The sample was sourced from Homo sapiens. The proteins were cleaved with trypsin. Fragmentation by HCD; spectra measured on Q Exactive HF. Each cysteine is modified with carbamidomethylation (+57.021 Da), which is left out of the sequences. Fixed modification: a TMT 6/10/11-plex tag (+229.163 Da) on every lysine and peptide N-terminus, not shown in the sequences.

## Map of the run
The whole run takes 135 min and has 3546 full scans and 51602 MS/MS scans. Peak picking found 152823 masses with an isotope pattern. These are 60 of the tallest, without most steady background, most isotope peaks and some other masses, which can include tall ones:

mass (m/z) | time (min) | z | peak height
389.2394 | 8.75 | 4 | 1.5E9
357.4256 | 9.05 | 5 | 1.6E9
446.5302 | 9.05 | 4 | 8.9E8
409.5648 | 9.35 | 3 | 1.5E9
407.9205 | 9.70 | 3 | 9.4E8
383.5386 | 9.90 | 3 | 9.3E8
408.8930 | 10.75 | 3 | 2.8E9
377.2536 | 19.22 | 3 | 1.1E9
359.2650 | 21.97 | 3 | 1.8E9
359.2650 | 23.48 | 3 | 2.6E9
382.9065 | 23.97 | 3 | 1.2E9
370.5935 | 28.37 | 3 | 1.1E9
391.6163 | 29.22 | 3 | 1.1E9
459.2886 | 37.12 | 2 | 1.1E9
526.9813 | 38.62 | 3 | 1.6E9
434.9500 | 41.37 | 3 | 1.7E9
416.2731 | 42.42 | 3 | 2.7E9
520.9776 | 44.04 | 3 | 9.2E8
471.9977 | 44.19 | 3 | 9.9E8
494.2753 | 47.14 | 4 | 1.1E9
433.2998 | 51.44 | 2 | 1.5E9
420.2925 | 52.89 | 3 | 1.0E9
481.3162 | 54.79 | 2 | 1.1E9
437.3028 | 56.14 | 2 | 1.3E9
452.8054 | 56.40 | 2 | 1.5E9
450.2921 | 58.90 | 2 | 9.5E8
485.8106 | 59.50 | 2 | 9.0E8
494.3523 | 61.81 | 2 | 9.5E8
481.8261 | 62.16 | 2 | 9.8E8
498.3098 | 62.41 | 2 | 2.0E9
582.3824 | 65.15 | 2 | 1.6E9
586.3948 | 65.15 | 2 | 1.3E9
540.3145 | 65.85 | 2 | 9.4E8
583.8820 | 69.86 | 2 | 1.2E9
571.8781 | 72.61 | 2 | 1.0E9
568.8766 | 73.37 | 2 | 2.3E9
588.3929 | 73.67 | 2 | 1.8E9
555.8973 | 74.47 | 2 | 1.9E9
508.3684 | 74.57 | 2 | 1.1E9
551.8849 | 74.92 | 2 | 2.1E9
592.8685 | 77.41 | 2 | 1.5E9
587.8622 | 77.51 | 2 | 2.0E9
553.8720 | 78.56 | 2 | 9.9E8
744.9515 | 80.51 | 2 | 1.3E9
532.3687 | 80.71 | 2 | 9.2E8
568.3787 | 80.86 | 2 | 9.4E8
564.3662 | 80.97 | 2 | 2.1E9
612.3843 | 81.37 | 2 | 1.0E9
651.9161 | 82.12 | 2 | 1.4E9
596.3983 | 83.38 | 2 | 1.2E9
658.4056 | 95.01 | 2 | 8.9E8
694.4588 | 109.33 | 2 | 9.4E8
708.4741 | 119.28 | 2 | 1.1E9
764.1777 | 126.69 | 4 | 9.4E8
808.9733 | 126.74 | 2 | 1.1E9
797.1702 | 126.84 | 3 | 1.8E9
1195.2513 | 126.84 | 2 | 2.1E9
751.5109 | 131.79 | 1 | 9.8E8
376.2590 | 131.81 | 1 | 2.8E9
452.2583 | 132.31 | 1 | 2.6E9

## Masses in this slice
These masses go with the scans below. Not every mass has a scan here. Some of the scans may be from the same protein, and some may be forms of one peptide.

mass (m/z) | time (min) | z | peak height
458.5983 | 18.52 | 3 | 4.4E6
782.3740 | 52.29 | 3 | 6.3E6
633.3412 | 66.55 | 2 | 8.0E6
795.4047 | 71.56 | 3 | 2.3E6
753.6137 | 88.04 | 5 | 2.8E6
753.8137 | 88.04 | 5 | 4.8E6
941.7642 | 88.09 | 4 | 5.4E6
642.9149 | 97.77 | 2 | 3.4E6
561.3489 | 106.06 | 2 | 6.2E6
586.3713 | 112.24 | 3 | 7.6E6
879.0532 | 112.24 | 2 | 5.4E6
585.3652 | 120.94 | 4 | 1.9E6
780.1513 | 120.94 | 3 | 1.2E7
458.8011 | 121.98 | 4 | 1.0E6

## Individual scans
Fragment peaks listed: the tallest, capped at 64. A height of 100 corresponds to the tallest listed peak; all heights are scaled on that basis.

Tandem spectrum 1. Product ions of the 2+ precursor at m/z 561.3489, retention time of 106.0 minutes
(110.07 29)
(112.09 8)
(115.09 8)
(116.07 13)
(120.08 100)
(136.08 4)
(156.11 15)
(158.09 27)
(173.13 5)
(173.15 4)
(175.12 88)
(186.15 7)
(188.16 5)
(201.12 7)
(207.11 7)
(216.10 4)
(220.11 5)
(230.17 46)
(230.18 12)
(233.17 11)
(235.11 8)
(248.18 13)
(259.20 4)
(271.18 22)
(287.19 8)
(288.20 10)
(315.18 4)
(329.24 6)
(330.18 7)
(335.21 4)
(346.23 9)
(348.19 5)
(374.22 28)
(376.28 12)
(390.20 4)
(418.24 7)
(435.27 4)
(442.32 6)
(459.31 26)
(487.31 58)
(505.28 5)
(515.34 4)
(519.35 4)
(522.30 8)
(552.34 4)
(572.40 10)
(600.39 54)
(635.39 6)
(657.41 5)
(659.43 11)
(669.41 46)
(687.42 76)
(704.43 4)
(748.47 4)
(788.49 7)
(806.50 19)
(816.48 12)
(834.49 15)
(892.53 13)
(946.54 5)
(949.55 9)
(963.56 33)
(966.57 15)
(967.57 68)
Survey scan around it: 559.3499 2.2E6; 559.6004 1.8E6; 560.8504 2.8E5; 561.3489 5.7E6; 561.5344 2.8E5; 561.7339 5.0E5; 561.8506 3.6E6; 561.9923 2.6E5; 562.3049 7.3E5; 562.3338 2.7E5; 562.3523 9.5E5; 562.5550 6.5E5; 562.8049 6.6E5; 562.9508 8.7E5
Peak annotations: 175.12 [y(1) +R] | 288.20 [y(2) +L] | 435.27 [y(3) +F] | 522.30 [y(4) +S] | 635.39 [y(5) +L] | 748.47 [y(6) +I] | 287.19 [b(1) +G] | 374.22 [b(2) +S] | 487.31 [b(3) +I] | 600.39 [b(4) +L] | 687.42 [b(5) +S] | 834.49 [b(6) +F] | 158.09 [y(1)-NH3] | 271.18 [y(2)-NH3] | 418.24 [y(3)-NH3] | 505.28 [y(4)-NH3] | 669.41 [b(5)-H2O] | 816.48 [b(6)-H2O] | 259.20 [a(1)] | 346.23 [a(2)] | 459.31 [a(3)] | 572.40 [a(4)] | 659.43 [a(5)] | 806.50 [a(6)] | 552.34 [precursor-H2O++] | 173.13 [internal SI-CO] | 201.12 [internal SI] | 207.11 [internal SF-CO] | 235.11 [internal SF] | 330.18 [internal LSF-H2O] | 348.19 [internal LSF] | 112.09 [immonium R-NH3] | 120.08 [immonium F] | 230.17 [whole tag]
Shortlist:
  GSILSFLR (99%)
Protein: Nardilysin (NRDC, O43847)

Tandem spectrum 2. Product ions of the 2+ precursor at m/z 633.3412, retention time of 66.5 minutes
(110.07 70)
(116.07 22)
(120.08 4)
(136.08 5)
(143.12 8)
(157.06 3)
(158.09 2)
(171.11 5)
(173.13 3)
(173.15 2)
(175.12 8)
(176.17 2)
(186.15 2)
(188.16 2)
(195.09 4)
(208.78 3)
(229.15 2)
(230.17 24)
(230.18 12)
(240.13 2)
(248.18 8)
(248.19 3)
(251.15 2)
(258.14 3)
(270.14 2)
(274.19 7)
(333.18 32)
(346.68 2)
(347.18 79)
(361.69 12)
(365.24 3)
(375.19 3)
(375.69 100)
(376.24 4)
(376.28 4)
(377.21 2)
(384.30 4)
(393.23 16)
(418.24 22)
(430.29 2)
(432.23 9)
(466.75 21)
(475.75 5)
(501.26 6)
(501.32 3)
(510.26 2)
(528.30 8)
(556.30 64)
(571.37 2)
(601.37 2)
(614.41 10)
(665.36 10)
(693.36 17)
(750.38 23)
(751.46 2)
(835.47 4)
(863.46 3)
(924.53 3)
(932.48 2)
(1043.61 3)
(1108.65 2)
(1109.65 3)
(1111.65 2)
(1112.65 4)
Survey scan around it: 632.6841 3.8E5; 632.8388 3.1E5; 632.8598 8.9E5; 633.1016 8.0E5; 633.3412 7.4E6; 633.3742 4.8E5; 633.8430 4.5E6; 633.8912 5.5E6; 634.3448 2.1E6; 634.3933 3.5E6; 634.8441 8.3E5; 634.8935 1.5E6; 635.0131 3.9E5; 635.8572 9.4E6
Peak annotations: 116.07 [y(1) +P] | 229.15 [y(2) +L] | 393.23 [b(1) +Y] | 556.30 [b(2) +Y] | 693.36 [b(3) +H] | 750.38 [b(4) +G] | 375.69 [b(4)++] | 863.46 [b(5) +L] | 432.23 [b(5)++] | 475.75 [b(6)++ +S] | 932.48 [b(6)-H2O] | 466.75 [b(6)-H2O++] | 510.26 [b(7)-H2O++] | 365.24 [a(1)] | 528.30 [a(2)] | 665.36 [a(3)] | 835.47 [a(5)] | 143.12 [internal GL-CO] | 171.11 [internal GL] | 195.09 [internal HG] | 240.13 [internal GLS-H2O] | 258.14 [internal GLS] | 110.07 [immonium H] | 136.08 [immonium Y] | 230.17 [whole tag]
Shortlist:
  YYHGLSSLP (99%)
Protein: Coiled-coil-helix-coiled-coil-helix domain-containing protein 10, mitochondrial (CHCHD10, Q8WYQ3)

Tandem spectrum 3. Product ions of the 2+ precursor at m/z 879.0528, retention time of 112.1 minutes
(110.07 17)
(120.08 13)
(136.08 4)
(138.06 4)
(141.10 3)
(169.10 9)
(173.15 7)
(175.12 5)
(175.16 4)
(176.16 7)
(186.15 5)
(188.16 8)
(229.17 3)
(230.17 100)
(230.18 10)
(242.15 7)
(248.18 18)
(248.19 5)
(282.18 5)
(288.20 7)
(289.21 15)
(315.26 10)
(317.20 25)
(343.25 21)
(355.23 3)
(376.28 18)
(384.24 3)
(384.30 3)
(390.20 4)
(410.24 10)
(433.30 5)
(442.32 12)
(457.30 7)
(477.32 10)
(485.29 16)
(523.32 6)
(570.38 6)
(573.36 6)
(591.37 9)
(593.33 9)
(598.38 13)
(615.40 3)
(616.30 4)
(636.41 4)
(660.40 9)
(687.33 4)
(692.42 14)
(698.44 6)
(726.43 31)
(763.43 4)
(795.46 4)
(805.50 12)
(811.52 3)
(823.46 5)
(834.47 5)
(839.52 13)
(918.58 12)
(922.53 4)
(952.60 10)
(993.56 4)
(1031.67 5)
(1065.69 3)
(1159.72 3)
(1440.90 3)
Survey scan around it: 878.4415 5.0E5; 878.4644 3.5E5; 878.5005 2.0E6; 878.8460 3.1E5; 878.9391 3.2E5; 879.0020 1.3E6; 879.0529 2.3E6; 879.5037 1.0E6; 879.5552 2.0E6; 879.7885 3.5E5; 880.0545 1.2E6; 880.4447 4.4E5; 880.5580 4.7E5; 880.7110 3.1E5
Peak annotations: 376.28 [y(1) +K] | 477.32 [y(2) +T] | 591.37 [y(3) +N] | 692.42 [y(4) +T] | 805.50 [y(5) +L] | 918.58 [y(6) +L] | 1031.67 [y(7) +I] | 1159.72 [y(8) +Q] | 1440.90 [y(11) +PAL] | 317.20 [b(1) +S] | 485.29 [b(3) +PA] | 598.38 [b(4) +L] | 726.43 [b(5) +Q] | 839.52 [b(6) +I] | 952.60 [b(7) +L] | 1065.69 [b(8) +L] | 289.21 [a(1)] | 457.30 [a(3)] | 570.38 [a(4)] | 698.44 [a(5)] | 811.52 [a(6)] | 282.18 [internal PAL] | 355.23 [internal LQI] | 410.24 [internal PALQ] | 523.32 [internal PALQI] | 636.41 [internal PALQIL] | 230.17 [whole tag]
Shortlist:
  SPALQILLTNTK (99%)
Protein: Mevalonate kinase (MVK, Q03426)

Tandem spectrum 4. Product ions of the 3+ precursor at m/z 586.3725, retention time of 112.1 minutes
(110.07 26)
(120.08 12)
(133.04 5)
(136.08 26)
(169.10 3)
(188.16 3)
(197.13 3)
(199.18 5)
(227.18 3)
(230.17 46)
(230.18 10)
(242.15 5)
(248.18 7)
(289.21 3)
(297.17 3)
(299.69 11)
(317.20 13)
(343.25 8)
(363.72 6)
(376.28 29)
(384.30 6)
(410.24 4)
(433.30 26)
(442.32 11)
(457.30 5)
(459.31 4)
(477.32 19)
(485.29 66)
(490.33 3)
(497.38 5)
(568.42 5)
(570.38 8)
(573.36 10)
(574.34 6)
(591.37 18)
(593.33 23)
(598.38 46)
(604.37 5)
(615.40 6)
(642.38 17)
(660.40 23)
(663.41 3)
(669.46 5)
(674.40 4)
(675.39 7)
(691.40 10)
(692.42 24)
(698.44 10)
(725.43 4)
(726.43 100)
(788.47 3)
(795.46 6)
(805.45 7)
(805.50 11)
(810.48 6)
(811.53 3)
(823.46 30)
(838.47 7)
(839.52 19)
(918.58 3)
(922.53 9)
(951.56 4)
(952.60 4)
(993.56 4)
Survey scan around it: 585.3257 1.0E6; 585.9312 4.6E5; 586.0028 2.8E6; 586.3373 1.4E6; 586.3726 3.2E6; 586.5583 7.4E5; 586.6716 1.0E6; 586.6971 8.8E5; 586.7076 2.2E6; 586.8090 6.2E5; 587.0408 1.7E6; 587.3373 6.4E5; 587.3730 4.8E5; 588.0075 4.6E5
Same neutral mass as scan 3, in a different charge state and at about the same time. Recurring here: scan 3's b(6), b(7), y(1), y(2), y(3), y(4), y(5) and y(6).
Peak annotations: 376.28 [y(1) +K] | 477.32 [y(2) +T] | 591.37 [y(3) +N] | 692.42 [y(4) +T] | 805.50 [y(5) +L] | 918.58 [y(6) +L] | 317.20 [b(1) +S] | 485.29 [b(3) +PA] | 598.38 [b(4) +L] | 726.43 [b(5) +Q] | 839.52 [b(6) +I] | 952.60 [b(7) +L] | 459.31 [y(2)-H2O] | 574.34 [y(3)-NH3] | 674.40 [y(4)-H2O] | 675.39 [y(4)-NH3] | 788.47 [y(5)-NH3] | 289.21 [a(1)] | 457.30 [a(3)] | 570.38 [a(4)] | 698.44 [a(5)] | 811.53 [a(6)] | 169.10 [internal PA] | 199.18 [internal IL-CO] | 227.18 [internal IL] | 242.15 [internal LQ] | 410.24 [internal PALQ] | 230.17 [whole tag]
Shortlist:
  SPALQILLTNTK (99%)
Protein: Mevalonate kinase (MVK, Q03426)

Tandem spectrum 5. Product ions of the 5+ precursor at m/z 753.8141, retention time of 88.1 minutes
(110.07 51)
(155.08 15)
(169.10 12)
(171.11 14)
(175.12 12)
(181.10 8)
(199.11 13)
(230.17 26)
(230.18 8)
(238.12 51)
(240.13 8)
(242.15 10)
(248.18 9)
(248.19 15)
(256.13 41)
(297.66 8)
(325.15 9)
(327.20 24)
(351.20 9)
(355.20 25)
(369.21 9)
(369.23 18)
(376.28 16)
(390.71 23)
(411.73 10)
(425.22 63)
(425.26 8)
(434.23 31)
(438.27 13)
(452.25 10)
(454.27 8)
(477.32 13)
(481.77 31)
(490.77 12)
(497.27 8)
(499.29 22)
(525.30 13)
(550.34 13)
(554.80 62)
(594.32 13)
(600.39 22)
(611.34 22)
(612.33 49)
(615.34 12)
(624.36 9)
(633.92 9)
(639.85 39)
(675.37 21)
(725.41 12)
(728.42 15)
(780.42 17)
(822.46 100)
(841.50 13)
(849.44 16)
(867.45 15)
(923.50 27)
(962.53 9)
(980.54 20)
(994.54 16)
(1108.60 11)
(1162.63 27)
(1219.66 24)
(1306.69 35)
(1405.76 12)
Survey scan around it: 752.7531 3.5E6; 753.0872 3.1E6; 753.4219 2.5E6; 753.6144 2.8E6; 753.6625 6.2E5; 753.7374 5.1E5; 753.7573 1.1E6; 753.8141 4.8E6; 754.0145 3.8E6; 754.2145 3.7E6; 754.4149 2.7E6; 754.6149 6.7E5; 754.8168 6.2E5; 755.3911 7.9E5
Peak annotations: 175.12 [y(1) +R] | 425.26 [y(3) +HL] | 624.36 [y(5) +AQ] | 725.41 [y(6) +T] | 822.46 [y(7) +P] | 411.73 [y(7)++] | 923.50 [y(8) +T] | 994.54 [y(9) +A] | 1162.63 [y(11) +PA] | 1219.66 [y(12) +G] | 1306.69 [y(13) +S] | 1405.76 [y(14) +V] | 438.27 [b(2) +AH] | 525.30 [b(3) +S] | 612.33 [b(4) +S] | 355.20 [b(5)++ +P] | 780.42 [b(6) +A] | 390.71 [b(6)++] | 867.45 [b(7) +S] | 434.23 [b(7)++] | 980.54 [b(8) +L] | 490.77 [b(8)++] | 1108.60 [b(9) +Q] | 554.80 [b(9)++] | 611.34 [b(10)++ +L] | 639.85 [b(11)++ +G] | 675.37 [b(12)++ +A] | 594.32 [b(4)-H2O] | 297.66 [b(4)-H2O++] | 849.44 [b(7)-H2O] | 425.22 [b(7)-H2O++] | 962.53 [b(8)-H2O] | 481.77 [b(8)-H2O++] | 155.08 [internal PG] | 169.10 [internal PA] | 171.11 [internal LG] | 181.10 [internal TP-H2O] | 199.11 [internal TP] | 238.12 [internal SPA-H2O] | 240.13 [internal PAA] | 242.15 [internal LQ] | 256.13 [internal SPA] | 369.21 [internal PASL] | 454.27 [internal PTGVV] | 497.27 [internal PASLQ] | 110.07 [immonium H] | 230.17 [whole tag]
Shortlist:
  AHSSPASLQLGAVSPGTLTPTGVVSGPAATPTAQHLR selected as M+1 (99%)
Protein: Transcriptional coactivator YAP1 (YAP1, P46937)

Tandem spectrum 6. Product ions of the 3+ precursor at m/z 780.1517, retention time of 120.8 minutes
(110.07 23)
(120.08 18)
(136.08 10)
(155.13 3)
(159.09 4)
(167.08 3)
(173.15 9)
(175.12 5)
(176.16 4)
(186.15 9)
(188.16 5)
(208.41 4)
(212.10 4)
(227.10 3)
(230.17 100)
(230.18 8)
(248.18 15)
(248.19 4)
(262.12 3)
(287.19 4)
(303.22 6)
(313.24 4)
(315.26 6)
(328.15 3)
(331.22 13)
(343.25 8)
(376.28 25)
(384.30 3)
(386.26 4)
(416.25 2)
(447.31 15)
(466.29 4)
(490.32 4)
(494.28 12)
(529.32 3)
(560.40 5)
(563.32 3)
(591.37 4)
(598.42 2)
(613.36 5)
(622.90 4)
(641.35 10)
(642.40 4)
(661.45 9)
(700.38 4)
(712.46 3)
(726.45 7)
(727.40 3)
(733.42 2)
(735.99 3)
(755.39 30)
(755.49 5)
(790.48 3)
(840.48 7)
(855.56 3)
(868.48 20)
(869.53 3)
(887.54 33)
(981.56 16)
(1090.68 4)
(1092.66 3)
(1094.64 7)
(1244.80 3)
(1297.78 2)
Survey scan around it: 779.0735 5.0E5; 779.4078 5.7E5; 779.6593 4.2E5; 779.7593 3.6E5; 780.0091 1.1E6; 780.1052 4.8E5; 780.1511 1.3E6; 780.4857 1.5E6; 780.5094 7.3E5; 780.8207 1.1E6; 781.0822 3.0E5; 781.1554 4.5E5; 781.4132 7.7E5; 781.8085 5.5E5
Peak annotations: 376.28 [y(1) +K] | 447.31 [y(2) +A] | 560.40 [y(3) +L] | 661.45 [y(4) +T] | 790.48 [y(5) +E] | 887.54 [y(6) +P] | 1244.80 [y(7) +K] | 622.90 [y(7)++] | 735.99 [y(9)++ +LI] | 331.22 [b(1) +T] | 494.28 [b(2) +Y] | 641.35 [b(3) +F] | 755.39 [b(4) +N] | 868.48 [b(5) +I] | 981.56 [b(6) +L] | 1094.64 [b(7) +I] | 726.45 [b(8)++ +K] | 869.53 [y(6)-H2O] | 303.22 [a(1)] | 466.29 [a(2)] | 613.36 [a(3)] | 727.40 [a(4)] | 840.48 [a(5)] | 227.10 [internal PE] | 262.12 [internal FN] | 328.15 [internal PET] | 120.08 [immonium F] | 136.08 [immonium Y] | 230.17 [whole tag]
Shortlist:
  TYFNILIKPETLAK (99%)
Protein: Nardilysin (NRDC, O43847)

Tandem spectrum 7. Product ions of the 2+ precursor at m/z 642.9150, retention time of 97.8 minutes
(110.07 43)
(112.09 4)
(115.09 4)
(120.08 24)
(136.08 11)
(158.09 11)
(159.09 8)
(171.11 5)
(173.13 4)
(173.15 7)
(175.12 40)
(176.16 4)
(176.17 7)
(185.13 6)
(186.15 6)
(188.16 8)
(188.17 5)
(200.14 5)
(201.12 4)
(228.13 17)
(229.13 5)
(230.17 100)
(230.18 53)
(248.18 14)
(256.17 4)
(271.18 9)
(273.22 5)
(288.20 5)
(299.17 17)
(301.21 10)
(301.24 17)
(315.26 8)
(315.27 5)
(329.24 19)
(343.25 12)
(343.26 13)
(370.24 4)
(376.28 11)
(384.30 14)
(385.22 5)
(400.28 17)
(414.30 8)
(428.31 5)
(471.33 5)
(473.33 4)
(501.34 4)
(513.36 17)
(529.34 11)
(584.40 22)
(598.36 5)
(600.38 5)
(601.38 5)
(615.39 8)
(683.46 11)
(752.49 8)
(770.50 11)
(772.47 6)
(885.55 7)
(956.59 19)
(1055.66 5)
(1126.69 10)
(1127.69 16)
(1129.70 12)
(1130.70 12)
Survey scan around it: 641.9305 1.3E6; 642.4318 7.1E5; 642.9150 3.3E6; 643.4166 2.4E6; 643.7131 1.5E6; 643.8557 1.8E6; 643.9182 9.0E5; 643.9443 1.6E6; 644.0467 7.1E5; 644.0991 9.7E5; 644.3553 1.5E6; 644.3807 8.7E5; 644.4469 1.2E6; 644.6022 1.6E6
Peak annotations: 175.12 [y(1) +R] | 288.20 [y(2) +L] | 772.47 [y(7)] | 885.55 [y(8) +L] | 956.59 [y(9) +A] | 329.24 [b(1) +V] | 400.28 [b(2) +A] | 513.36 [b(3) +L] | 584.40 [b(4) +A] | 683.46 [b(5) +V] | 770.50 [b(6) +S] | 158.09 [y(1)-NH3] | 271.18 [y(2)-NH3] | 385.22 [y(3)-NH3] | 752.49 [b(6)-H2O] | 301.24 [a(1)] | 256.17 [internal ALA] | 112.09 [immonium R-NH3] | 230.17 [whole tag]
Shortlist:
  VALAVSLNLR (99%)
Protein: Mevalonate kinase (MVK, Q03426)

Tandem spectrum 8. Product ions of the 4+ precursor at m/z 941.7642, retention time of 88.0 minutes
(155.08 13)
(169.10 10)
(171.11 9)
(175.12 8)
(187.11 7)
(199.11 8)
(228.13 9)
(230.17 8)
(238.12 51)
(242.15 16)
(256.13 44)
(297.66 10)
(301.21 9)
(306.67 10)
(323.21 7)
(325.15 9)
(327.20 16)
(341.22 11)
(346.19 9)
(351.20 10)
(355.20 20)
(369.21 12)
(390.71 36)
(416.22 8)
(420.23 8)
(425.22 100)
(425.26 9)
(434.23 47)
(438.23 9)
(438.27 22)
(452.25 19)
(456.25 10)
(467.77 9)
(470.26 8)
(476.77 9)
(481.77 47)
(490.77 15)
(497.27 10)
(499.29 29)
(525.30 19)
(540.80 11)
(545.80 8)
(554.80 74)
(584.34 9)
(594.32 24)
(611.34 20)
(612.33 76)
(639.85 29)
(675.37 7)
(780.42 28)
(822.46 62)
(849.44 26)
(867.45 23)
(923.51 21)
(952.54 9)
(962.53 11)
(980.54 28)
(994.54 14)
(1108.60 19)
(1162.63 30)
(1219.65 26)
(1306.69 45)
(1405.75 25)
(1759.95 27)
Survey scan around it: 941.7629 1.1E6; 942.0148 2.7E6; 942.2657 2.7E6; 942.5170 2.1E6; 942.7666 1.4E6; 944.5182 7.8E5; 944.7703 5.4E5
Peak annotations: 175.12 [y(1) +R] | 425.26 [y(3) +HL] | 822.46 [y(7)] | 923.51 [y(8) +T] | 994.54 [y(9) +A] | 1162.63 [y(11) +PA] | 1219.65 [y(12) +G] | 1306.69 [y(13) +S] | 1405.75 [y(14) +V] | 1759.95 [y(18)] | 301.21 [b(1) +A] | 438.27 [b(2) +H] | 525.30 [b(3) +S] | 612.33 [b(4) +S] | 306.67 [b(4)++] | 355.20 [b(5)++ +P] | 780.42 [b(6) +A] | 390.71 [b(6)++] | 867.45 [b(7) +S] | 434.23 [b(7)++] | 980.54 [b(8) +L] | 490.77 [b(8)++] | 1108.60 [b(9) +Q] | 554.80 [b(9)++] | 611.34 [b(10)++ +L] | 639.85 [b(11)++ +G] | 675.37 [b(12)++ +A] | 594.32 [b(4)-H2O] | 297.66 [b(4)-H2O++] | 346.19 [b(5)-H2O++] | 849.44 [b(7)-H2O] | 425.22 [b(7)-H2O++] | 962.53 [b(8)-H2O] | 481.77 [b(8)-H2O++] | 545.80 [b(9)-H2O++] | 584.34 [a(4)] | 952.54 [a(8)] | 155.08 [internal PG] | 169.10 [internal PA] | 171.11 [internal LG] | 187.11 [internal VS] | 199.11 [internal TP] | 228.13 [internal GAV] | 238.12 [internal SPA-H2O] | 242.15 [internal LQ] | 256.13 [internal SPA] | 341.22 [internal LGAV] | 369.21 [internal PASL] | 438.23 [internal PAATP] | 470.26 [internal PGTLT] | 497.27 [internal PASLQ] | 230.17 [whole tag]
Shortlist:
  AHSSPASLQLGAVSPGTLTPTGVVSGPAATPTAQHLR (99%)
Protein: Transcriptional coactivator YAP1 (YAP1, P46937)

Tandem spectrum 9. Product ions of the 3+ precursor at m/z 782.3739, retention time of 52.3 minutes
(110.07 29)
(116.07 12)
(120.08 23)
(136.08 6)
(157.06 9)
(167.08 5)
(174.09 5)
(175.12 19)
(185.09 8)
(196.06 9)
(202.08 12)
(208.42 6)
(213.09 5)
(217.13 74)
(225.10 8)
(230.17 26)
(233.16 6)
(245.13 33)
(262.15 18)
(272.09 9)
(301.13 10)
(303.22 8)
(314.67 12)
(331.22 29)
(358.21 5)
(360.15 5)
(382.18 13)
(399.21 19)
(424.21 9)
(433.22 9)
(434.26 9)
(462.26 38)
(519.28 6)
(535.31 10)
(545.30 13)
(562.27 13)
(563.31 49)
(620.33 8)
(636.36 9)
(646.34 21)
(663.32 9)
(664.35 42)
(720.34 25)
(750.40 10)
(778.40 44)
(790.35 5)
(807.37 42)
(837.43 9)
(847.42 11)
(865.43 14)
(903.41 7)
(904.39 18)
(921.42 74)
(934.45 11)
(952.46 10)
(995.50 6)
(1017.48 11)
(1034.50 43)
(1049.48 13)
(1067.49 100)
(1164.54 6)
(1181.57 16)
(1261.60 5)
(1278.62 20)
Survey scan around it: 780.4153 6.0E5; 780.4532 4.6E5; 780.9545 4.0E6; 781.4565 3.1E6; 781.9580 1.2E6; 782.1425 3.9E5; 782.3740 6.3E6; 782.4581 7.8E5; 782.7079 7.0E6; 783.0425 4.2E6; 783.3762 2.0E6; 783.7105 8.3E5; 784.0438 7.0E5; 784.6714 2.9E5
Peak annotations: 175.12 [y(1) +R] | 262.15 [y(2) +S] | 399.21 [y(3) +H] | 562.27 [y(4) +Y] | 663.32 [y(5) +T] | 720.34 [y(6) +G] | 807.37 [y(7) +S] | 921.42 [y(8) +N] | 1034.50 [y(9) +L] | 1181.57 [y(10) +F] | 1278.62 [y(11) +P] | 331.22 [b(1) +T] | 462.26 [b(2) +M] | 563.31 [b(3) +T] | 664.35 [b(4) +T] | 778.40 [b(5) +N] | 865.43 [b(6) +S] | 952.46 [b(7) +S] | 1067.49 [b(8) +D] | 1164.54 [b(9) +P] | 382.18 [y(3)-NH3] | 790.35 [y(7)-NH3] | 903.41 [y(8)-H2O] | 904.39 [y(8)-NH3] | 1017.48 [y(9)-NH3] | 1261.60 [y(11)-NH3] | 545.30 [b(3)-H2O] | 646.34 [b(4)-H2O] | 847.42 [b(6)-H2O] | 934.45 [b(7)-H2O] | 1049.48 [b(8)-H2O] | 303.22 [a(1)] | 434.26 [a(2)] | 535.31 [a(3)] | 636.36 [a(4)] | 750.40 [a(5)] | 837.43 [a(6)] | 174.09 [internal NS-CO] | 185.09 [internal DP-CO] | 202.08 [internal NS] | 213.09 [internal DP] | 217.13 [internal PF-CO] | 225.10 [internal HS] | 245.13 [internal PF] | 301.13 [internal YH] | 358.21 [internal PFL] | 360.15 [internal DPF] | 110.07 [immonium H] | 120.08 [immonium F] | 136.08 [immonium Y] | 230.17 [whole tag]
Shortlist:
  TMTTNSSDPFLNSGTYHSR (99%)
Protein: Transcriptional coactivator YAP1 (YAP1, P46937)

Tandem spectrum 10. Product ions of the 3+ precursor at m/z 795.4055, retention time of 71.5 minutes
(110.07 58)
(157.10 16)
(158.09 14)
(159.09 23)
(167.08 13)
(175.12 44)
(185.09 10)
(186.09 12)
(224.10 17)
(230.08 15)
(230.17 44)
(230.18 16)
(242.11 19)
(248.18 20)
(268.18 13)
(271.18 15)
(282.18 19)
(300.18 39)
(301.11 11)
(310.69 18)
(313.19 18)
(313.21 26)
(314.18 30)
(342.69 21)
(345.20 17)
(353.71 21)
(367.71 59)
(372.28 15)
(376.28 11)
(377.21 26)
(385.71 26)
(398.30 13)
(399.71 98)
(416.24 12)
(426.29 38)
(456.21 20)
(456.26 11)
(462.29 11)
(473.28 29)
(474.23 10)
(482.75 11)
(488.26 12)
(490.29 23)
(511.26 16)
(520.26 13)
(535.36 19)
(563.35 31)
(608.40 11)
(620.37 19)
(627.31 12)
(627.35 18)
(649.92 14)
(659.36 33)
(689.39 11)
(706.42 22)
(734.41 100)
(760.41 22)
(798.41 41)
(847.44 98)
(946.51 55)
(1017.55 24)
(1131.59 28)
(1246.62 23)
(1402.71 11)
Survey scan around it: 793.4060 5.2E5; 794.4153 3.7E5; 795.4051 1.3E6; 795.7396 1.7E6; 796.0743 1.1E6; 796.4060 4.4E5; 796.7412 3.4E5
Peak annotations: 175.12 [y(1) +R] | 473.28 [y(5)] | 659.36 [y(6) +W] | 760.41 [y(7) +T] | 847.44 [y(8) +S] | 946.51 [y(9) +V] | 1017.55 [y(10) +A] | 1131.59 [y(11) +N] | 1246.62 [y(12) +D] | 1402.71 [y(14) +GV] | 377.21 [b(1) +M[+15.9949]] | 490.29 [b(2) +I] | 627.35 [b(3) +H] | 314.18 [b(3)++] | 342.69 [b(4)++ +G] | 798.41 [b(5) +N] | 399.71 [b(5)++] | 520.26 [b(8)++ +PSG] | 627.31 [b(10)++ +VD] | 158.09 [y(1)-NH3] | 271.18 [y(2)-NH3] | 456.26 [y(5)-NH3] | 426.29 [b(2)-CH4SO] | 563.35 [b(3)-CH4SO] | 620.37 [b(4)-CH4SO] | 734.41 [b(5)-CH4SO] | 482.75 [b(7)-H2O++] | 511.26 [b(8)-H2O++] | 462.29 [a(2)] | 157.10 [internal GV] | 167.08 [internal PS-H2O] | 185.09 [internal PS] | 186.09 [internal NA] | 224.10 [internal PSG-H2O] | 230.08 [internal DN] | 242.11 [internal PSG] | 301.11 [internal DNA] | 456.21 [internal PSGVD] | 474.23 [internal VSTW] | 110.07 [immonium H] | 159.09 [immonium W] | 230.17 [whole tag]
Shortlist:
  M[+15.9949]IHGNPSGVDNAVSTWGGALR (99%)
Protein: Mevalonate kinase (MVK, Q03426)

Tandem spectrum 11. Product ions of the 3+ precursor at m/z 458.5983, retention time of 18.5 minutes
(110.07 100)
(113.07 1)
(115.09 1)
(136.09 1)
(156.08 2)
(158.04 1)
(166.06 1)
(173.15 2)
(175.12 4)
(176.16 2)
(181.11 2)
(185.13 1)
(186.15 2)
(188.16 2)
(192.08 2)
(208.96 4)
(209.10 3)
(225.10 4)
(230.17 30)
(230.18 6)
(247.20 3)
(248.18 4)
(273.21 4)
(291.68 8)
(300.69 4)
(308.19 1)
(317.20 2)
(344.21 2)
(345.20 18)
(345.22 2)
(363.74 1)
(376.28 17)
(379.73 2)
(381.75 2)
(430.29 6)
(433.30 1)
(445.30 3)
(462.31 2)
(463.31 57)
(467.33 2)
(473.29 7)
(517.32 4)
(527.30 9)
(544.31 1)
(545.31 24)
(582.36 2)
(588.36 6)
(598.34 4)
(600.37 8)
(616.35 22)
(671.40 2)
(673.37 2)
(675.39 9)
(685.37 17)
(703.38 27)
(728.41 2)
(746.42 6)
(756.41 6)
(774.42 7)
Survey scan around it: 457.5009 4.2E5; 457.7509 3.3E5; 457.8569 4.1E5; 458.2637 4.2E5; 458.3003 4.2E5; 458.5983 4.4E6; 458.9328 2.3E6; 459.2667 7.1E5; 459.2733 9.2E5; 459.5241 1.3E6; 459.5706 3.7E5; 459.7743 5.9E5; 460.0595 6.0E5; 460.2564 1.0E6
Peak annotations: 376.28 [y(1) +K] | 463.31 [y(2) +S] | 600.37 [y(3) +H] | 300.69 [y(3)++] | 671.40 [y(4) +A] | 345.20 [b(1) +D] | 545.31 [b(3) +LS] | 616.35 [b(4) +A] | 703.38 [b(5) +S] | 774.42 [b(6) +A] | 445.30 [y(2)-H2O] | 582.36 [y(3)-H2O] | 291.68 [y(3)-H2O++] | 527.30 [b(3)-H2O] | 598.34 [b(4)-H2O] | 685.37 [b(5)-H2O] | 756.41 [b(6)-H2O] | 317.20 [a(1)] | 430.29 [a(2)] | 517.32 [a(3)] | 588.36 [a(4)] | 675.39 [a(5)] | 746.42 [a(6)] | 181.11 [internal AH-CO] | 209.10 [internal AH] | 225.10 [internal HS] | 110.07 [immonium H] | 230.17 [whole tag]
Shortlist:
  DLSASAHSK (99%)
Protein: Ubiquitin-conjugating enzyme E2 variant 3 (UEVLD, Q8IX04)

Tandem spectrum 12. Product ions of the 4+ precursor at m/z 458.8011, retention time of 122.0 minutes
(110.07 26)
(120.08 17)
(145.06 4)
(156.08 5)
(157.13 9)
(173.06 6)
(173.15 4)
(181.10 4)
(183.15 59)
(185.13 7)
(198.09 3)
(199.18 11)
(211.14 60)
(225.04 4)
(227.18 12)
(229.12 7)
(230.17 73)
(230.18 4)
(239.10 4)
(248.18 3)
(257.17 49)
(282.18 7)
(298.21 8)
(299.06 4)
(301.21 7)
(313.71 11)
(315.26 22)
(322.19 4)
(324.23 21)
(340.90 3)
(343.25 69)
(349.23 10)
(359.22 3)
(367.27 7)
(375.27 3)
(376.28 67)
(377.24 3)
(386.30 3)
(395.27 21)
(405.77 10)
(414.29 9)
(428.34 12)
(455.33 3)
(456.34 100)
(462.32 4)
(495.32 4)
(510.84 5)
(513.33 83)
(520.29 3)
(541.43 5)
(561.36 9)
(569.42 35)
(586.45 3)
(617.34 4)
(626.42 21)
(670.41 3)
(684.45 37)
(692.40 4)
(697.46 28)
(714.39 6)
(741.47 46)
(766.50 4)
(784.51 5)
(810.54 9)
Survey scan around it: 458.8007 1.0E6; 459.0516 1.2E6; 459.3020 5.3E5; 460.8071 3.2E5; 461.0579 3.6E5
Peak annotations: 376.28 [y(1) +K] | 513.33 [y(2) +H] | 257.17 [y(2)++] | 626.42 [y(3) +I] | 313.71 [y(3)++] | 697.46 [y(4) +A] | 349.23 [y(4)++] | 810.54 [y(5) +I] | 405.77 [y(5)++] | 462.32 [y(6)++ +L] | 510.84 [y(7)++ +P] | 340.90 [y(7)+++] | 343.25 [b(1) +L] | 456.34 [b(2) +L] | 569.42 [b(3) +L] | 684.45 [b(4) +D] | 741.47 [b(5) +G] | 495.32 [y(2)-H2O] | 315.26 [a(1)] | 428.34 [a(2)] | 541.43 [a(3)] | 145.06 [internal DG-CO] | 157.13 [internal IA-CO] | 173.06 [internal DG] | 183.15 [internal PL-CO] | 185.13 [internal IA] | 199.18 [internal LL-CO] | 211.14 [internal PL] | 227.18 [internal LL] | 229.12 [internal LD] | 282.18 [internal APL] | 298.21 [internal LIA] | 322.19 [internal AIH] | 324.23 [internal PLI] | 395.27 [internal APLI] | 110.07 [immonium H] | 230.17 [whole tag]
Shortlist:
  LLLDGAPLIAIHK (99%)
Protein: Haloacid dehalogenase-like hydrolase domain-containing protein 2 (HDHD2, Q9H0R4)

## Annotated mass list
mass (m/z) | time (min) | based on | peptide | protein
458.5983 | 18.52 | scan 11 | DLSASAHSK | UEVLD
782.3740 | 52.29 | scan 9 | TMTTNSSDPFLNSGTYHSR | YAP1
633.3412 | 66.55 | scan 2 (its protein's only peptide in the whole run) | YYHGLSSLP | CHCHD10 (rests on one peptide)
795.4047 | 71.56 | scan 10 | M[+15.9949]IHGNPSGVDNAVSTWGGALR | MVK
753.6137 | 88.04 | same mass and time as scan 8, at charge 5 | AHSSPASLQLGAVSPGTLTPTGVVSGPAATPTAQHLR | YAP1
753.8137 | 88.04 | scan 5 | AHSSPASLQLGAVSPGTLTPTGVVSGPAATPTAQHLR selected as M+1 | YAP1
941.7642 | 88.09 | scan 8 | AHSSPASLQLGAVSPGTLTPTGVVSGPAATPTAQHLR | YAP1
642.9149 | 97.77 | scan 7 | VALAVSLNLR | MVK
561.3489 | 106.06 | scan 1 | GSILSFLR | NRDC
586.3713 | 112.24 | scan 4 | SPALQILLTNTK | MVK
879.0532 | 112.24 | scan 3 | SPALQILLTNTK | MVK
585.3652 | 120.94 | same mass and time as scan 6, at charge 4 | TYFNILIKPETLAK | NRDC
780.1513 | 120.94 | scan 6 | TYFNILIKPETLAK | NRDC
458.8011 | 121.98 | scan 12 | LLLDGAPLIAIHK | HDHD2

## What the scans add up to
- Scans 1 and 6: 2 peptides of Nardilysin (NRDC, O43847). These scans cover residues 471-478 and 801-814 of its 1151 residues.
- Scans 3, 4, 7 and 10: 3 peptides of Mevalonate kinase (MVK, Q03426). These scans cover residues 27-36, 195-215 and 227-238 of its 396 residues.
- Scans 5, 8 and 9: 2 peptides of Transcriptional coactivator YAP1 (YAP1, P46937). These scans cover residues 125-161 and 376-394 of its 504 residues.